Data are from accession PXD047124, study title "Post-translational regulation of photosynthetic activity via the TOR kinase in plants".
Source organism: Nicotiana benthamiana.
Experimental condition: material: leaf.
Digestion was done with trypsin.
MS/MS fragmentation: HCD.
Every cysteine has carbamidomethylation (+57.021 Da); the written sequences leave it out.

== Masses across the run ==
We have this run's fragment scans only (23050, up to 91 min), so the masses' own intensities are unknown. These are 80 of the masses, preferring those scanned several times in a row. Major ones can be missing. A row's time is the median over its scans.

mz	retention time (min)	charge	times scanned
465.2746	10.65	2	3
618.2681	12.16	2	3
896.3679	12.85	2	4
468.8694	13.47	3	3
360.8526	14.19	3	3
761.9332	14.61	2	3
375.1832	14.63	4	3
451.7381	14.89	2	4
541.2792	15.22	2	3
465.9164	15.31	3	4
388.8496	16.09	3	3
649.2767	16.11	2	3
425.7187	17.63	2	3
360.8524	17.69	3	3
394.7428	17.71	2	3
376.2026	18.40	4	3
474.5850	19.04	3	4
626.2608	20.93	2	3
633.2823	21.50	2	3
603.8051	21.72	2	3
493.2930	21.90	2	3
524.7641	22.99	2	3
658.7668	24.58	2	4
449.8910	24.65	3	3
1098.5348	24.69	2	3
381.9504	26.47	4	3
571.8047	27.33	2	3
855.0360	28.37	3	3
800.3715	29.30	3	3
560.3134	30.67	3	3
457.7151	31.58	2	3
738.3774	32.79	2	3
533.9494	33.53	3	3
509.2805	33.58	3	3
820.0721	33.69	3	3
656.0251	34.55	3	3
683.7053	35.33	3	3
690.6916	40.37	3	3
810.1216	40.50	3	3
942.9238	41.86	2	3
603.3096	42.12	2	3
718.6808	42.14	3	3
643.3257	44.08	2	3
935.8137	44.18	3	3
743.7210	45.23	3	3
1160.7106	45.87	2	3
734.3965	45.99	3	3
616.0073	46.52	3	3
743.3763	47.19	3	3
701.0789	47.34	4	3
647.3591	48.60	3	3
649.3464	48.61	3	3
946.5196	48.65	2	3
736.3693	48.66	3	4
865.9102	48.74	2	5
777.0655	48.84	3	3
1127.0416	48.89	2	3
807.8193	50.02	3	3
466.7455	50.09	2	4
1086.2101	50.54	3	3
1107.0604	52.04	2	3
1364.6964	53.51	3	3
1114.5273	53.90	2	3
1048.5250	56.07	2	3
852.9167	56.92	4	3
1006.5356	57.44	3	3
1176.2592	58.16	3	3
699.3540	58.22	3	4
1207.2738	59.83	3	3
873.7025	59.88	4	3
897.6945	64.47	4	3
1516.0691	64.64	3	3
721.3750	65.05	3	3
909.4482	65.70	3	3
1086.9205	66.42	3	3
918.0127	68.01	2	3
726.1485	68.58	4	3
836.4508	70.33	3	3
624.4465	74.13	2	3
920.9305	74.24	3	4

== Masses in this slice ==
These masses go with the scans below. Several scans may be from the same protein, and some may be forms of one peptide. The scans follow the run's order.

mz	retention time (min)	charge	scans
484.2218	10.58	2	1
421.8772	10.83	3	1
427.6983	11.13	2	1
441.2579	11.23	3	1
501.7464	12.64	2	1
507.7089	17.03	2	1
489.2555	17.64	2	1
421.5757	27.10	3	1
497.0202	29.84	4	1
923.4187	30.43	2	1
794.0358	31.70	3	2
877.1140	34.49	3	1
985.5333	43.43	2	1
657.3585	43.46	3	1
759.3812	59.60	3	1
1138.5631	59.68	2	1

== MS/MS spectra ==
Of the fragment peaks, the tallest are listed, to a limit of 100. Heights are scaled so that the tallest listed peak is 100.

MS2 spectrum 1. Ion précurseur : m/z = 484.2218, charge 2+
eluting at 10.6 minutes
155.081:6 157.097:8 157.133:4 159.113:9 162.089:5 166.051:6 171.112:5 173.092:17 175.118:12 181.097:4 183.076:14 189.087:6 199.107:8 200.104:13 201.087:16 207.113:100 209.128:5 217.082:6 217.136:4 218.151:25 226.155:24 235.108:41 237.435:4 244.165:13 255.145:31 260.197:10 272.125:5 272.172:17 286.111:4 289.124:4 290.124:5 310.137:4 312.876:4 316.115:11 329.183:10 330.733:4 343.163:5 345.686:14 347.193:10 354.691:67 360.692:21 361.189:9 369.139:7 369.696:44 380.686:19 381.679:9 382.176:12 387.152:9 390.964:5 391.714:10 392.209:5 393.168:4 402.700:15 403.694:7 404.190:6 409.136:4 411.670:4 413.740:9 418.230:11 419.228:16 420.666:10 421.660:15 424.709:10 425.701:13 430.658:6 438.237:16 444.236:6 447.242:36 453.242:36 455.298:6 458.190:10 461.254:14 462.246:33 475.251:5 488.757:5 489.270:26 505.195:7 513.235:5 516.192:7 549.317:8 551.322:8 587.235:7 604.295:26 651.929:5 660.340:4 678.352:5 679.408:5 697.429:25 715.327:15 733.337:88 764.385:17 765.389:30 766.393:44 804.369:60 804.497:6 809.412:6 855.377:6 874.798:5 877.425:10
Proposed peptide: YAEDAAEAK (prob. 0.99)
From: Serine/arginine-rich SC35-like splicing factor SCL28 isoform X1 (LOC104239339, A0A1U7XZ56, Nicotiana sylvestris)
Peak assignments: 207.113: a2, 218.151: y2, 235.108: b2, 272.125: int(AAE), 316.115: int(AED), 329.183: y3-H2O, 343.163: int(AAEA), 347.193: y3, 387.152: int(AEDA), 418.230: y4, 489.270: y5, 604.295: y6, 715.327: y7-H2O, 733.337: y7, 804.369: y8

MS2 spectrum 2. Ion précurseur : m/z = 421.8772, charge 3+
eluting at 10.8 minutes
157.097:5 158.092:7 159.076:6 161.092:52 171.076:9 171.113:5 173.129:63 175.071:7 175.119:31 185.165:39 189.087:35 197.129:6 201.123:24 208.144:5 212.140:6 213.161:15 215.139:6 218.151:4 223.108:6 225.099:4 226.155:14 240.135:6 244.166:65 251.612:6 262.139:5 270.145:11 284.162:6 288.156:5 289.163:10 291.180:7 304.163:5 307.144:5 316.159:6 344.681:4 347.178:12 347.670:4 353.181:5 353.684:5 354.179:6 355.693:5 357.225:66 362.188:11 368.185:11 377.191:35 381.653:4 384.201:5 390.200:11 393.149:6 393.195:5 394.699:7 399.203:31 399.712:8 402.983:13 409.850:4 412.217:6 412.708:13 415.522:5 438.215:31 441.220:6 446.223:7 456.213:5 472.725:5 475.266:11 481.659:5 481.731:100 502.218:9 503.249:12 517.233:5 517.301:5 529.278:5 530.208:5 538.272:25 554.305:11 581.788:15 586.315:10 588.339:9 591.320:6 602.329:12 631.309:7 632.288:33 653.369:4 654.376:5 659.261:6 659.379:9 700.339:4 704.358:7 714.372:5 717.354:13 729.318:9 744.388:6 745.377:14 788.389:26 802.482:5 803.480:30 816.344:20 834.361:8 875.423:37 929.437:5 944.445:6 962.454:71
Proposed peptide: TSISSADRPSDK (prob. 0.99)
From: Peptidyl-prolyl cis-trans isomerase (LOC107817709, A0A1S4CDN0, Nicotiana tabacum)
Peak assignments: 161.092: a2, 171.076: b2-H2O, 189.087: b2, 262.139: y2, 270.145: int(SIS-H2O), 284.162: b3-H2O, 288.156: int(SIS), 394.699: y7 2+, 438.215: y8 2+, 446.223: y4, 472.725: y9-H2O 2+, 481.731: y9 2+, 538.272: y10 2+, 581.788: y11 2+, 602.329: y5, 717.354: y6, 788.389: y7, 875.423: y8, 944.445: y9-H2O, 962.454: y9

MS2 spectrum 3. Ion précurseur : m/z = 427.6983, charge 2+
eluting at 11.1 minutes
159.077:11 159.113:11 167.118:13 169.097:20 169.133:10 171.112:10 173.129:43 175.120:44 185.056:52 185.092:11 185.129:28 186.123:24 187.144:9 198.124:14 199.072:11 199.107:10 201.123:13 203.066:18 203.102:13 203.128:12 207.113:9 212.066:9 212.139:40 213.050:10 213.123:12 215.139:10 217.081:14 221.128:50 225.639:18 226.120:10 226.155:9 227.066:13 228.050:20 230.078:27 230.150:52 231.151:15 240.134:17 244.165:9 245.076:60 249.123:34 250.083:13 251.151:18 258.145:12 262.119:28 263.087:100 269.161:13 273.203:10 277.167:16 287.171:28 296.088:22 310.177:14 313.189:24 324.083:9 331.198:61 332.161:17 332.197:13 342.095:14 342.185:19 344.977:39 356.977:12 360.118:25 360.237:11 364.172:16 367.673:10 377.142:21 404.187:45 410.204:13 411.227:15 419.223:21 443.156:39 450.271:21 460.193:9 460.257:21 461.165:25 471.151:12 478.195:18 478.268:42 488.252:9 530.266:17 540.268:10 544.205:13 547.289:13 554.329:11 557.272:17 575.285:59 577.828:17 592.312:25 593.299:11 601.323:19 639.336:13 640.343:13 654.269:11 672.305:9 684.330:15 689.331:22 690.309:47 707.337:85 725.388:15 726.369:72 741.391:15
Proposed peptide: KTTFNDE (prob. 0.90)
From: Nucleolin 1 isoform X2 (LOC104227888, A0A1U7WMP4, Nicotiana sylvestris)
Peak assignments: 212.139: b2-H2O, 213.123: b2-NH3, 230.150: b2, 245.076: y2-H2O, 263.087: y2, 313.189: b3-H2O, 331.198: b3, 450.271: a4, 460.257: b4-H2O, 478.195: int(TFND), 478.268: b4, 575.285: b5-NH3, 592.312: b5, 689.331: b6-H2O, 690.309: b6-NH3, 707.337: b6
Looks chimeric with: KSVETYK, 2+, precursor 427.73. Ions: 310.177: y2, 411.227: y3, 540.268: y4, 639.336: y5, 726.369: y6

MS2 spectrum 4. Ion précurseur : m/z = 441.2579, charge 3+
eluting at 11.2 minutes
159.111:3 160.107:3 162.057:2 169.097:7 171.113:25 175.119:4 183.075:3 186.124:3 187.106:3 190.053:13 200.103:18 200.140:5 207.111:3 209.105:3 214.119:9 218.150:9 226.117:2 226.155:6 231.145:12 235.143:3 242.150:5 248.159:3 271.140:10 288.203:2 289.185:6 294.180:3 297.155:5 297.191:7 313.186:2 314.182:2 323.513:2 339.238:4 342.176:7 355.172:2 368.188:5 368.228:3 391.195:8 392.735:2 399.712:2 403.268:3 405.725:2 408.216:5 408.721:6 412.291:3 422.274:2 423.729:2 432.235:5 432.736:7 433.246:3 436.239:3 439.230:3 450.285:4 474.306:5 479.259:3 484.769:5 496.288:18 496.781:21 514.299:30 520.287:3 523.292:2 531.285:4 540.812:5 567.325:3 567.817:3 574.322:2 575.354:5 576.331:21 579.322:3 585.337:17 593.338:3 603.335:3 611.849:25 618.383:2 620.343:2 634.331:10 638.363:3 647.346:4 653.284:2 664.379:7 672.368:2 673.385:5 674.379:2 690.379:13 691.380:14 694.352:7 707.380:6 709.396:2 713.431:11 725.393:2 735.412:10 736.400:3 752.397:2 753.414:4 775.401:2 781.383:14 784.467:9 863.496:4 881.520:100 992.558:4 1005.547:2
Proposed peptide: VAAAQPAKAPQAAK (prob. 0.99)
From: Nucleolin 1 isoform X2 (LOC104227888, A0A1U7WMP4, Nicotiana sylvestris)
Peak assignments: 169.097: int(PA), 171.113: b2, 200.103: int(AQ), 200.140: y2-H2O, 214.119: int(AAA), 218.150: y2, 226.117: int(QP), 242.150: b3, 271.140: int(AAQ), 289.185: y3, 297.155: int(AQP), 297.191: int(PAK), 313.186: b4, 342.176: int(AAAQ), 368.228: int(PAKA), 392.735: y8 2+, 496.781: y10-NH3 2+, 514.299: y5, 520.287: b6-H2O, 540.812: y11 2+, 567.817: y12-NH3 2+, 576.331: y12 2+, 579.322: b13-H2O 2+, 585.337: y6, 593.338: int(PAKAPQ), 603.335: y13-NH3 2+, 611.849: y13 2+, 713.431: y7, 784.467: y8, 881.520: y9, 992.558: y10-NH3

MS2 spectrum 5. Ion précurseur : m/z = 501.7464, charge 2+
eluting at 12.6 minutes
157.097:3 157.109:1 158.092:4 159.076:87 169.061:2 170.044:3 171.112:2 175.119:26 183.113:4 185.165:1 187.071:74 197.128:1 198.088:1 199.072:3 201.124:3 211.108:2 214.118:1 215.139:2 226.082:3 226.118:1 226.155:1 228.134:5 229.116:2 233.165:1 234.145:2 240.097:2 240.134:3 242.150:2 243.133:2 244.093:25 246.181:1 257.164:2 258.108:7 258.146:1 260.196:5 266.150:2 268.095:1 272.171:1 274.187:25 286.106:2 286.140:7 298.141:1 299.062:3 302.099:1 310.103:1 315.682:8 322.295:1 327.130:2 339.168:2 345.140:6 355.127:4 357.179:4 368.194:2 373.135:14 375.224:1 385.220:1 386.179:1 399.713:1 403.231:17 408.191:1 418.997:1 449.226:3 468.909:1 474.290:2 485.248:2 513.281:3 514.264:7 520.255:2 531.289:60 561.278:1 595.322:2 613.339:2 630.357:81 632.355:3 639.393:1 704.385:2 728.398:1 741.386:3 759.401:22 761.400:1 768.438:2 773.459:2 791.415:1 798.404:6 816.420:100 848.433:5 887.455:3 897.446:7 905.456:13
Proposed peptide: DAGEVQEVR (prob. 0.99)
From: Nucleolin 1 isoform X2 (LOC104227888, A0A1U7WMP4, Nicotiana sylvestris)
Peak assignments: 157.109: y1-H2O, 158.092: y1-NH3, 159.076: a2, 169.061: b2-H2O, 175.119: y1, 187.071: b2, 226.082: b3-H2O, 228.134: int(VQ), 240.097: int(QE-H2O), 244.093: b3, 257.164: y2-NH3, 258.108: int(QE), 266.150: y4 2+, 274.187: y2, 286.140: int(GEV), 315.682: y5 2+, 339.168: int(EVQ-H2O), 345.140: a4, 355.127: b4-H2O, 357.179: int(EVQ), 373.135: b4, 385.220: y3-H2O, 399.713: y7-H2O 2+, 403.231: y3, 513.281: y4-H2O, 514.264: y4-NH3, 531.289: y4, 630.357: y5, 741.386: y6-H2O, 759.401: y6, 798.404: y7-H2O, 816.420: y7, 887.455: y8

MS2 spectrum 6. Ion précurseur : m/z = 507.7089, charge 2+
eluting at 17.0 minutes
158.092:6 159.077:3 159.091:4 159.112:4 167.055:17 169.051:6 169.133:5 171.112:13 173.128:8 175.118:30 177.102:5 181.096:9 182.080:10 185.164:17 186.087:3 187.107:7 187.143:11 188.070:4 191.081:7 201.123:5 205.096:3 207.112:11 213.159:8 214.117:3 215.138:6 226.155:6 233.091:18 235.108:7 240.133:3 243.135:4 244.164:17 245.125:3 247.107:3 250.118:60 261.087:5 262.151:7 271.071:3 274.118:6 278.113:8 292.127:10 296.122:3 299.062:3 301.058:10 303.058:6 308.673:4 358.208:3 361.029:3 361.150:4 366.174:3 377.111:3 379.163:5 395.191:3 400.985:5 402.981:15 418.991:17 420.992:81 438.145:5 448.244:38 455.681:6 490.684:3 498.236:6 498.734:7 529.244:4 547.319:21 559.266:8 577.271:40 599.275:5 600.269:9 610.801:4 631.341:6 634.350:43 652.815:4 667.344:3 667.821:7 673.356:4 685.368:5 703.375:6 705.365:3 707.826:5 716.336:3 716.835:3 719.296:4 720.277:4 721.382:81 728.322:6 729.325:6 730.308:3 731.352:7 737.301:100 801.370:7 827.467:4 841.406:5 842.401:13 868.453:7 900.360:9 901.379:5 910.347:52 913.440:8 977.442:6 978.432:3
Proposed peptide: NYCESWR (prob. 0.90)
From: Acid phosphatase 1-like (LOC104224048, A0A1U7W5M1, Nicotiana sylvestris)
Peak assignments: 158.092: y1-NH3, 159.091: imm. W, 175.118: y1, 250.118: a2, 261.087: b2-NH3, 278.113: b2, 377.111: int(CES), 438.145: b3, 559.266: y4-H2O, 577.271: y4, 719.296: y5-H2O, 720.277: y5-NH3, 737.301: y5, 900.360: y6

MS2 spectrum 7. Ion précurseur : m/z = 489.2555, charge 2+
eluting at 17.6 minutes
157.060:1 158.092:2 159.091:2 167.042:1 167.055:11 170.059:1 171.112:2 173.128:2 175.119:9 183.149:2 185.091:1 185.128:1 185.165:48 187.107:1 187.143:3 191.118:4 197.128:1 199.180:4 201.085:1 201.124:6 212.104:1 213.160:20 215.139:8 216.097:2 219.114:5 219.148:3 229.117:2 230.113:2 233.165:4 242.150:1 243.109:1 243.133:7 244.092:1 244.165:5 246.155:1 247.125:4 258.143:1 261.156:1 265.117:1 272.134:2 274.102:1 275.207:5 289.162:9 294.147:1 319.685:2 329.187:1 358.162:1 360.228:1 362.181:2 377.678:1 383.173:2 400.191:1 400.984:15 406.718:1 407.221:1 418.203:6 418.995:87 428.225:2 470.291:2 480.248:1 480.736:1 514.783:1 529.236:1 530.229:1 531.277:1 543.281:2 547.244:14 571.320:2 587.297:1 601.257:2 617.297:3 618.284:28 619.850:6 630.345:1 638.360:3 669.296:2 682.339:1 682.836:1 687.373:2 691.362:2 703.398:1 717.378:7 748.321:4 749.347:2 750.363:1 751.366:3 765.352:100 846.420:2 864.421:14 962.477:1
Proposed peptide: IVFAEENR (prob. 0.99)
From: Serine/arginine-rich SC35-like splicing factor SCL28 isoform X1 (LOC104239339, A0A1U7XZ56, Nicotiana sylvestris)
Peak assignments: 158.092: y1-NH3, 175.119: y1, 185.165: a2, 191.118: int(FA-CO), 201.085: int(AE), 213.160: b2, 216.097: int(EN-CO), 219.114: int(FA), 244.092: int(EN), 272.134: y2-NH3, 289.162: y2, 360.228: b3, 400.191: y3-H2O, 418.203: y3, 480.248: precursor-H2O 2+, 529.236: y4-H2O, 547.244: y4, 601.257: y5-NH3, 618.284: y5, 748.321: y6-NH3, 765.352: y6, 864.421: y7

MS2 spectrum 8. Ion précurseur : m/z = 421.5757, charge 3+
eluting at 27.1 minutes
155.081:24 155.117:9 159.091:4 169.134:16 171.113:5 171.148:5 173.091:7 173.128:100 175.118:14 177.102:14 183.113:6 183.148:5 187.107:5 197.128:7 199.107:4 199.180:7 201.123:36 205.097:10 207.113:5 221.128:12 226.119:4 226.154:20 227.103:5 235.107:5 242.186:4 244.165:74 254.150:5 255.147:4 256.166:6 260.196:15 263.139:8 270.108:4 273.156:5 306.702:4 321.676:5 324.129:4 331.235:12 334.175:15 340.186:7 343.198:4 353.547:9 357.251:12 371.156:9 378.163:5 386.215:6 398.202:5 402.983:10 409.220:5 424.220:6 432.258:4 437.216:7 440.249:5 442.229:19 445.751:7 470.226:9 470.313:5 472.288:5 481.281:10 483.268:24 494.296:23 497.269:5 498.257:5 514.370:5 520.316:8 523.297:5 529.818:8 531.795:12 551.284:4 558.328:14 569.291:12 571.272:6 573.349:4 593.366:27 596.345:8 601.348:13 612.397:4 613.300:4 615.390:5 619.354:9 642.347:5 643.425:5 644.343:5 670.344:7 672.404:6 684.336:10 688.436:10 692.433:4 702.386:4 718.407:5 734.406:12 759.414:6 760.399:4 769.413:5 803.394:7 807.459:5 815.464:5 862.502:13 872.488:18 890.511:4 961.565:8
Proposed peptide: FGPVKDVYLPK (prob. 0.99)
From: Serine/arginine-rich SC35-like splicing factor SCL28 isoform X1 (LOC104239339, A0A1U7XZ56, Nicotiana sylvestris)
Peak assignments: 177.102: a2, 205.097: b2, 226.154: y2-H2O, 244.165: y2, 353.547: y9 3+, 357.251: y3, 472.288: y8-H2O 2+, 481.281: y8 2+, 520.316: y4, 529.818: y9 2+, 558.328: y10 2+, 644.343: b6, 734.406: y6, 862.502: y7, 961.565: y8

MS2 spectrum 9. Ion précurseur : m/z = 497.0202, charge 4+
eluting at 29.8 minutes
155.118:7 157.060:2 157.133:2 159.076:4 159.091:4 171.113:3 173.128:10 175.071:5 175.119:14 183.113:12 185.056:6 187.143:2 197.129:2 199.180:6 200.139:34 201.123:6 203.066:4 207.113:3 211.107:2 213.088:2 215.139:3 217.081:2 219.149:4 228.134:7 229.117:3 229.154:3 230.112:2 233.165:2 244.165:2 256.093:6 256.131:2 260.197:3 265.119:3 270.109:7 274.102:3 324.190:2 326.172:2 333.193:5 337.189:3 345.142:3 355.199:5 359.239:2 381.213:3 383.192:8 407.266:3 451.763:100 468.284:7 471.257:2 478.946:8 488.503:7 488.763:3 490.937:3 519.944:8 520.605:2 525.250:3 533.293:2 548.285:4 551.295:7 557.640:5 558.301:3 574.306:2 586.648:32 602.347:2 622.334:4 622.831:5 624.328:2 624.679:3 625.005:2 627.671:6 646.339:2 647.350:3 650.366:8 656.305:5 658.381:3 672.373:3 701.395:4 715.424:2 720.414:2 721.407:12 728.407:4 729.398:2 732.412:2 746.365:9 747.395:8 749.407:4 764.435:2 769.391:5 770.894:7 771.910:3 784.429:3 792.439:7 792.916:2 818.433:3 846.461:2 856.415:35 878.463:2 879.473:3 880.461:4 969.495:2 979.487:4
Proposed peptide: NISLSARPEDVRVPFER (prob. 0.98)
From: Serine/arginine-rich SC35-like splicing factor SCL28 isoform X1 (LOC104239339, A0A1U7XZ56, Nicotiana sylvestris)
Peak assignments: 175.119: y1, 200.139: a2, 211.107: b2-NH3, 228.134: b2, 451.763: y7 2+, 490.937: y12 3+, 519.944: y13 3+, 548.285: y4, 557.640: y14 3+, 586.648: y15 3+, 622.334: y10 2+, 622.831: y10 2+ iso1, 647.350: y5, 770.894: y13-NH3 2+, 879.473: y15 2+
Looks chimeric with: DSAAVFAWK, 2+, precursor 497.75. Ions: 203.066: b2, 274.102: b3, 333.193: y2, 345.142: b4, 650.366: y5, 721.407: y6, 792.439: y7

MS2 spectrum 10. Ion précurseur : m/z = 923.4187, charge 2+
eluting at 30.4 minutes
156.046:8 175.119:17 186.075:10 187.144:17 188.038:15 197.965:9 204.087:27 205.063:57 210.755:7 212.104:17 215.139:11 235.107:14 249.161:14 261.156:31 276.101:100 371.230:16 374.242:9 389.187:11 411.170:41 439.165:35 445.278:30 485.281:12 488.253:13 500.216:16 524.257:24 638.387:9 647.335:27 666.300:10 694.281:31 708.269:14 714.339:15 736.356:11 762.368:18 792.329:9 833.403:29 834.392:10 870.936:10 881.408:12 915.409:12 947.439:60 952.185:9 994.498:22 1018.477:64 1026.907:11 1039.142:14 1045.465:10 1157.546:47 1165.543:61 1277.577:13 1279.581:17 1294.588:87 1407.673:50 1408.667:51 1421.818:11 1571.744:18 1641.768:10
Proposed peptide: unknown

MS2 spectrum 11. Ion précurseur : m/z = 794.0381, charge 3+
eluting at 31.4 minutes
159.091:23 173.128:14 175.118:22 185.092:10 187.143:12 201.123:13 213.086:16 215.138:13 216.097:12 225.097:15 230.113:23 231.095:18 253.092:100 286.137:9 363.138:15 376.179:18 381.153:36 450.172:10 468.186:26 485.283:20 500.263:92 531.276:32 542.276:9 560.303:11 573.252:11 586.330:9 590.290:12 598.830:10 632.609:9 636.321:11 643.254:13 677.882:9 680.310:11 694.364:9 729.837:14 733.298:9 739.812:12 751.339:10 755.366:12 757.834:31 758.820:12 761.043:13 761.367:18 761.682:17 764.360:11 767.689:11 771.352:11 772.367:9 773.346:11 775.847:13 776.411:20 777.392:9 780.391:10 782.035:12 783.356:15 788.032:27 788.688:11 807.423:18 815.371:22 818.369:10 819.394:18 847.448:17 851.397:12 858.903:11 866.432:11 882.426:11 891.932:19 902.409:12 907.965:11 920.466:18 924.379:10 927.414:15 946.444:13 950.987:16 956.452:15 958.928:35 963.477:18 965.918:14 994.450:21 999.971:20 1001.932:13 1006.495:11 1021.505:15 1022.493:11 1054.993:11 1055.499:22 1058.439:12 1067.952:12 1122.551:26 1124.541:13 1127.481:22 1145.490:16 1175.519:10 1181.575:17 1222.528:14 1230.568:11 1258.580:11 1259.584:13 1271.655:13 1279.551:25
Proposed peptide: LGRPEDDGSMSITTTMQAINDK (prob. 0.90)
From: G3BP-like protein isoform X2 (LOC107774881, A0A1S3YD17, Nicotiana tabacum)
Peak assignments: 376.179: y3, 560.303: y5, 573.252: b11 2+, 680.310: b13 2+, 755.366: a7, 772.367: b15-H2O 2+, 783.356: b7, 788.032: precursor-H2O 3+, 819.394: y7, 902.409: b17-NH3 2+, 920.466: y8, 927.414: b9, 946.444: b18 2+, 994.450: b19-NH3 2+, 1021.505: y9, 1058.439: b10, 1122.551: y10, 1127.481: b11-H2O, 1145.490: b11, 1258.580: b12, 1259.584: b12 iso1

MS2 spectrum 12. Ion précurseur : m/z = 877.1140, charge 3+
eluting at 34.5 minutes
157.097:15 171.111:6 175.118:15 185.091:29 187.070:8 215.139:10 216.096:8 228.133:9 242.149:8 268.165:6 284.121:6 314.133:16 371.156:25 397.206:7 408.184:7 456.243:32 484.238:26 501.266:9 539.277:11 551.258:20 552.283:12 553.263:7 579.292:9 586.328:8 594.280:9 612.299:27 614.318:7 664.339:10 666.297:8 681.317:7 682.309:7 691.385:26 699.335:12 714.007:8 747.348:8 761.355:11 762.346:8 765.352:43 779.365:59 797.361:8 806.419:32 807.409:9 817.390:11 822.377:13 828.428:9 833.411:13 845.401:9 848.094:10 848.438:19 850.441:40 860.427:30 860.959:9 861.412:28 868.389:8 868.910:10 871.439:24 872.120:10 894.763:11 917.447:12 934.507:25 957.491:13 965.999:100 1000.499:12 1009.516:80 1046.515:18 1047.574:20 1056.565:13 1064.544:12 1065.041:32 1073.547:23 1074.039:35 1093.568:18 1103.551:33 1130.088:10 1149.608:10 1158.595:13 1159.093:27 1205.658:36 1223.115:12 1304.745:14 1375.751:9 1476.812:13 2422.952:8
Proposed peptide: SPEGLQSPNNETAVSALKDGFLAQR (prob. 0.99)
From: Stem-specific protein TSJT1-like (LOC107810217, A0A1S4BNK5, Nicotiana tabacum)
Peak assignments: 157.097: a2, 171.111: int(GL), 175.118: y1, 185.091: b2, 187.070: int(EG), 216.096: int(QS), 242.149: int(LQ), 284.121: int(PEG), 314.133: b3, 371.156: b4, 397.206: int(PEGL), 456.243: a5, 484.238: b5, 594.280: b6-H2O, 612.299: b6, 681.317: b7-H2O, 691.385: y6, 699.335: b7, 806.419: y7, 848.094: y24 3+, 871.439: precursor-NH3 3+, 934.507: y8, 957.491: y18-NH3 2+, 965.999: y18 2+, 1000.499: y19-H2O 2+, 1009.516: y19 2+, 1064.544: y20-H2O 2+, 1065.041: y20-NH3 2+, 1073.547: y20 2+, 1130.088: y21 2+, 1158.595: y22 2+, 1159.093: y22 2+ iso1, 1205.658: y11, 1223.115: y23 2+, 1375.751: y13, 1476.812: y14

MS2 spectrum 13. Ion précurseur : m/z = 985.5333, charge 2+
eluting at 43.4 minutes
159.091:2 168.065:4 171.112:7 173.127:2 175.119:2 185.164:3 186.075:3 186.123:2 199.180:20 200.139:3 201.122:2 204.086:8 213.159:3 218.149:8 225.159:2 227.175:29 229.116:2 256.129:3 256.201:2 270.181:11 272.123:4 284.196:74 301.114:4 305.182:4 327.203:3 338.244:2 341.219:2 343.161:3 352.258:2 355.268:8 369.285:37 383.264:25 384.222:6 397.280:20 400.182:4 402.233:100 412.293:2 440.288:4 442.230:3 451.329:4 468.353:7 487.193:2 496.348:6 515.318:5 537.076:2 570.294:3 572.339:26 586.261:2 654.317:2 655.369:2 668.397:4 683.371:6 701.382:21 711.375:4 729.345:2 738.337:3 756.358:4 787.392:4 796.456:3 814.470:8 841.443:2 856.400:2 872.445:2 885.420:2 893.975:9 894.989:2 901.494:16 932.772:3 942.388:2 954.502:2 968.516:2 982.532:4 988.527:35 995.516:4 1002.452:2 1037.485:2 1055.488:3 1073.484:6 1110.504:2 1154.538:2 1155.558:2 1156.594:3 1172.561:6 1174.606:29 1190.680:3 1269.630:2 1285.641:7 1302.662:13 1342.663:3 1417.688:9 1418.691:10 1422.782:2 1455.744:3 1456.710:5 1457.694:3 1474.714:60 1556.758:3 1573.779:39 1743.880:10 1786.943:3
Proposed peptide: ILGIVGDQWSSIEGLPSAK (prob. 0.99)
From: Acid phosphatase 1-like (LOC104224048, A0A1U7W5M1, Nicotiana sylvestris)
Peak assignments: 159.091: imm. W, 171.112: int(LG), 185.164: int(IV-CO), 199.180: a2, 200.139: y2-H2O, 201.122: y2-NH3, 213.159: int(IV), 218.149: y2, 227.175: b2, 256.129: int(PSA), 256.201: a3, 270.181: int(GIV), 272.123: int(VGD), 284.196: b3, 301.114: int(GDQ), 305.182: y3, 327.203: int(GIVG), 369.285: a4, 383.264: int(LGIV), 384.222: y4-H2O, 397.280: b4, 400.182: int(VGDQ), 402.233: y4, 468.353: a5, 487.193: int(GDQW), 496.348: b5, 515.318: y5, 572.339: y6, 668.397: b7, 683.371: y7-H2O, 701.382: y7, 729.345: y14-NH3 2+, 787.392: y15 2+, 796.456: b8, 814.470: y8, 872.445: y17 2+, 901.494: y9, 982.532: b9, 988.527: y10, 1156.594: b11, 1174.606: y11, 1285.641: y12-NH3, 1302.662: y12, 1417.688: y13, 1418.691: y13 iso1, 1455.744: b14, 1456.710: y14-H2O, 1457.694: y14-NH3, 1474.714: y14, 1556.758: y15-NH3, 1573.779: y15, 1743.880: y17

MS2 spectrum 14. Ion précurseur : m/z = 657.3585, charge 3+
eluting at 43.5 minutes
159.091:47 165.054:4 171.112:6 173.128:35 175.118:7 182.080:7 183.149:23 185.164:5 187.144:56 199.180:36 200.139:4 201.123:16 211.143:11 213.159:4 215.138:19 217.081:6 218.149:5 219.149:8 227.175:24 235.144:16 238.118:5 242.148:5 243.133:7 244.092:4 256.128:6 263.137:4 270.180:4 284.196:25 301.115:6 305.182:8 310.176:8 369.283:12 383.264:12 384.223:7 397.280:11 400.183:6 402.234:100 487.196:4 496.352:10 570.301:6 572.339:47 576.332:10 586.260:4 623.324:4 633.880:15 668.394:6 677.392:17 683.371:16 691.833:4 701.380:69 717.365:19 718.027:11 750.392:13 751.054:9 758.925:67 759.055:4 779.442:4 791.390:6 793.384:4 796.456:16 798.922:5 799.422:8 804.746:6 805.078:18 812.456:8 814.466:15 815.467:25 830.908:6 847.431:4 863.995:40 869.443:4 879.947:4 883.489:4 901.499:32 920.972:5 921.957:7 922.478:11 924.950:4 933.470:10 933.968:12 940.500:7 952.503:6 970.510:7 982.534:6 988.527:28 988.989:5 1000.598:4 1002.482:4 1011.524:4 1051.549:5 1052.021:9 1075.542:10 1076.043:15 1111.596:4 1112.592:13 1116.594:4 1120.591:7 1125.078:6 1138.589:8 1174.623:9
Same neutral mass as scan 13, in a different charge state and at about the same time. The peaks in common include that scan's y2, y3, y4, y6, y7, y8, y9 and y10.
Proposed peptide: ILGIVGDQWSSIEGLPSAK (prob. 0.99)
From: Acid phosphatase 1-like (LOC104224048, A0A1U7W5M1, Nicotiana sylvestris)
Peak assignments: 159.091: imm. W, 171.112: int(LG), 183.149: int(LP-CO), 185.164: int(IV-CO), 199.180: a2, 200.139: y2-H2O, 201.123: y2-NH3, 211.143: int(LP), 213.159: int(IV), 215.138: int(IE-CO), 218.149: y2, 227.175: b2, 238.118: int(PSA-H2O), 243.133: int(IE), 244.092: int(DQ), 256.128: int(PSA), 270.180: int(GIV), 284.196: b3, 301.115: int(GDQ), 305.182: y3, 369.283: a4, 383.264: int(LGIV), 384.223: y4-H2O, 397.280: b4, 400.183: int(VGDQ), 402.234: y4, 487.196: int(GDQW), 496.352: b5, 572.339: y6, 668.394: b7, 683.371: y7-H2O, 701.380: y7, 796.456: b8, 814.466: y8, 883.489: y9-H2O, 901.499: y9, 970.510: y10-H2O, 982.534: b9, 988.527: y10, 1051.549: b10-H2O, 1138.589: b11-H2O

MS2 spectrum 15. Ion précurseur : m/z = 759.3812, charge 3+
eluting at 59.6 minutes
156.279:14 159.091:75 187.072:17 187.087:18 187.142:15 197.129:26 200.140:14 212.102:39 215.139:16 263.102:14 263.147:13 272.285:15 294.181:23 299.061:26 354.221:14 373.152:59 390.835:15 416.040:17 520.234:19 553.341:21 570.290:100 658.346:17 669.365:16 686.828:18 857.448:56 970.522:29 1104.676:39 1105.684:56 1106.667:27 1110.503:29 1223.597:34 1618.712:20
Proposed peptide: DAWIFDIDDTLLSTVPYYK at M+1 (prob. 0.90)
From: Acid phosphatase 1-like (LOC104224048, A0A1U7W5M1, Nicotiana sylvestris)
Peak assignments: 159.091: imm. W, 187.072: b2, 373.152: b3, 570.290: y4, 669.365: y5, 857.448: y7, 970.522: y8

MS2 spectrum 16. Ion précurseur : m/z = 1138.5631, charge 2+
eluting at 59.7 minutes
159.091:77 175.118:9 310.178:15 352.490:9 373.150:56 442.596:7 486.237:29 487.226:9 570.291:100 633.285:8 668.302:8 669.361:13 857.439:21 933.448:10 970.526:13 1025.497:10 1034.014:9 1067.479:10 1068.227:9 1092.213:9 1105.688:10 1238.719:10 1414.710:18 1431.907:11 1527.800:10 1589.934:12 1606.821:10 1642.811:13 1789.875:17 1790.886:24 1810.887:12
Proposed peptide: DAWIFDIDDTLLSTVPYYK at M+1 (prob. 0.99)
From: Acid phosphatase 1-like (LOC104224048, A0A1U7W5M1, Nicotiana sylvestris)
Peak assignments: 159.091: imm. W, 310.178: y2, 373.150: b3, 486.237: b4, 570.291: y4, 669.361: y5, 857.439: y7, 970.526: y8, 1414.710: y12, 1527.800: y13, 1642.811: y14, 1789.875: y15, 1790.886: y15 iso1

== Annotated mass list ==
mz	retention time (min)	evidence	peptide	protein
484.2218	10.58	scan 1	YAEDAAEAK	Serine/arginine-rich SC35-like splicing factor SCL28 isoform X1 (A0A1U7XZ56)
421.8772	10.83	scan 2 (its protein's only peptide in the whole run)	TSISSADRPSDK	Peptidyl-prolyl cis-trans isomerase (A0A1S4CDN0) (rests on one peptide)
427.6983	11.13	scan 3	KTTFNDE	Nucleolin 1 isoform X2 (A0A1U7WMP4)
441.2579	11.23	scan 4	VAAAQPAKAPQAAK	Nucleolin 1 isoform X2 (A0A1U7WMP4)
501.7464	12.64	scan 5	DAGEVQEVR	Nucleolin 1 isoform X2 (A0A1U7WMP4)
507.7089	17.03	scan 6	NYCESWR	Acid phosphatase 1-like (A0A1U7W5M1)
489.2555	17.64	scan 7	IVFAEENR	Serine/arginine-rich SC35-like splicing factor SCL28 isoform X1 (A0A1U7XZ56)
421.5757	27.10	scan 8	FGPVKDVYLPK	Serine/arginine-rich SC35-like splicing factor SCL28 isoform X1 (A0A1U7XZ56)
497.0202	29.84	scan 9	NISLSARPEDVRVPFER	Serine/arginine-rich SC35-like splicing factor SCL28 isoform X1 (A0A1U7XZ56)
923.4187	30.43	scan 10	unknown	-
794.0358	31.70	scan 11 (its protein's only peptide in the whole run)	LGRPEDDGSMSITTTMQAINDK	G3BP-like protein isoform X2 (A0A1S3YD17) (rests on one peptide)
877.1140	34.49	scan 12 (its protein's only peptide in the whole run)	SPEGLQSPNNETAVSALKDGFLAQR	Stem-specific protein TSJT1-like (A0A1S4BNK5) (rests on one peptide)
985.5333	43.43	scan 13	ILGIVGDQWSSIEGLPSAK	Acid phosphatase 1-like (A0A1U7W5M1)
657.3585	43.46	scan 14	ILGIVGDQWSSIEGLPSAK	Acid phosphatase 1-like (A0A1U7W5M1)
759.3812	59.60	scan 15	DAWIFDIDDTLLSTVPYYK at M+1	Acid phosphatase 1-like (A0A1U7W5M1)
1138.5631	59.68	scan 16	DAWIFDIDDTLLSTVPYYK at M+1	Acid phosphatase 1-like (A0A1U7W5M1)

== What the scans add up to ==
- Scans 1, 7, 8 and 9: 4 peptides of Serine/arginine-rich SC35-like splicing factor SCL28 isoform X1 (LOC104239339, A0A1U7XZ56, Nicotiana sylvestris). These scans cover residues 41-68, 85-93 and 108-115 of its 266 residues.
- Scans 3, 4 and 5: 3 peptides of Nucleolin 1 isoform X2 (LOC104227888, A0A1U7WMP4, Nicotiana sylvestris). These scans cover residues 226-239, 385-393 and 621-627 of its 627 residues.
- Scans 6, 13, 14, 15 and 16: 3 peptides of Acid phosphatase 1-like (LOC104224048, A0A1U7W5M1, Nicotiana sylvestris). These scans cover residues 41-47, 105-123 and 225-243 of its 256 residues.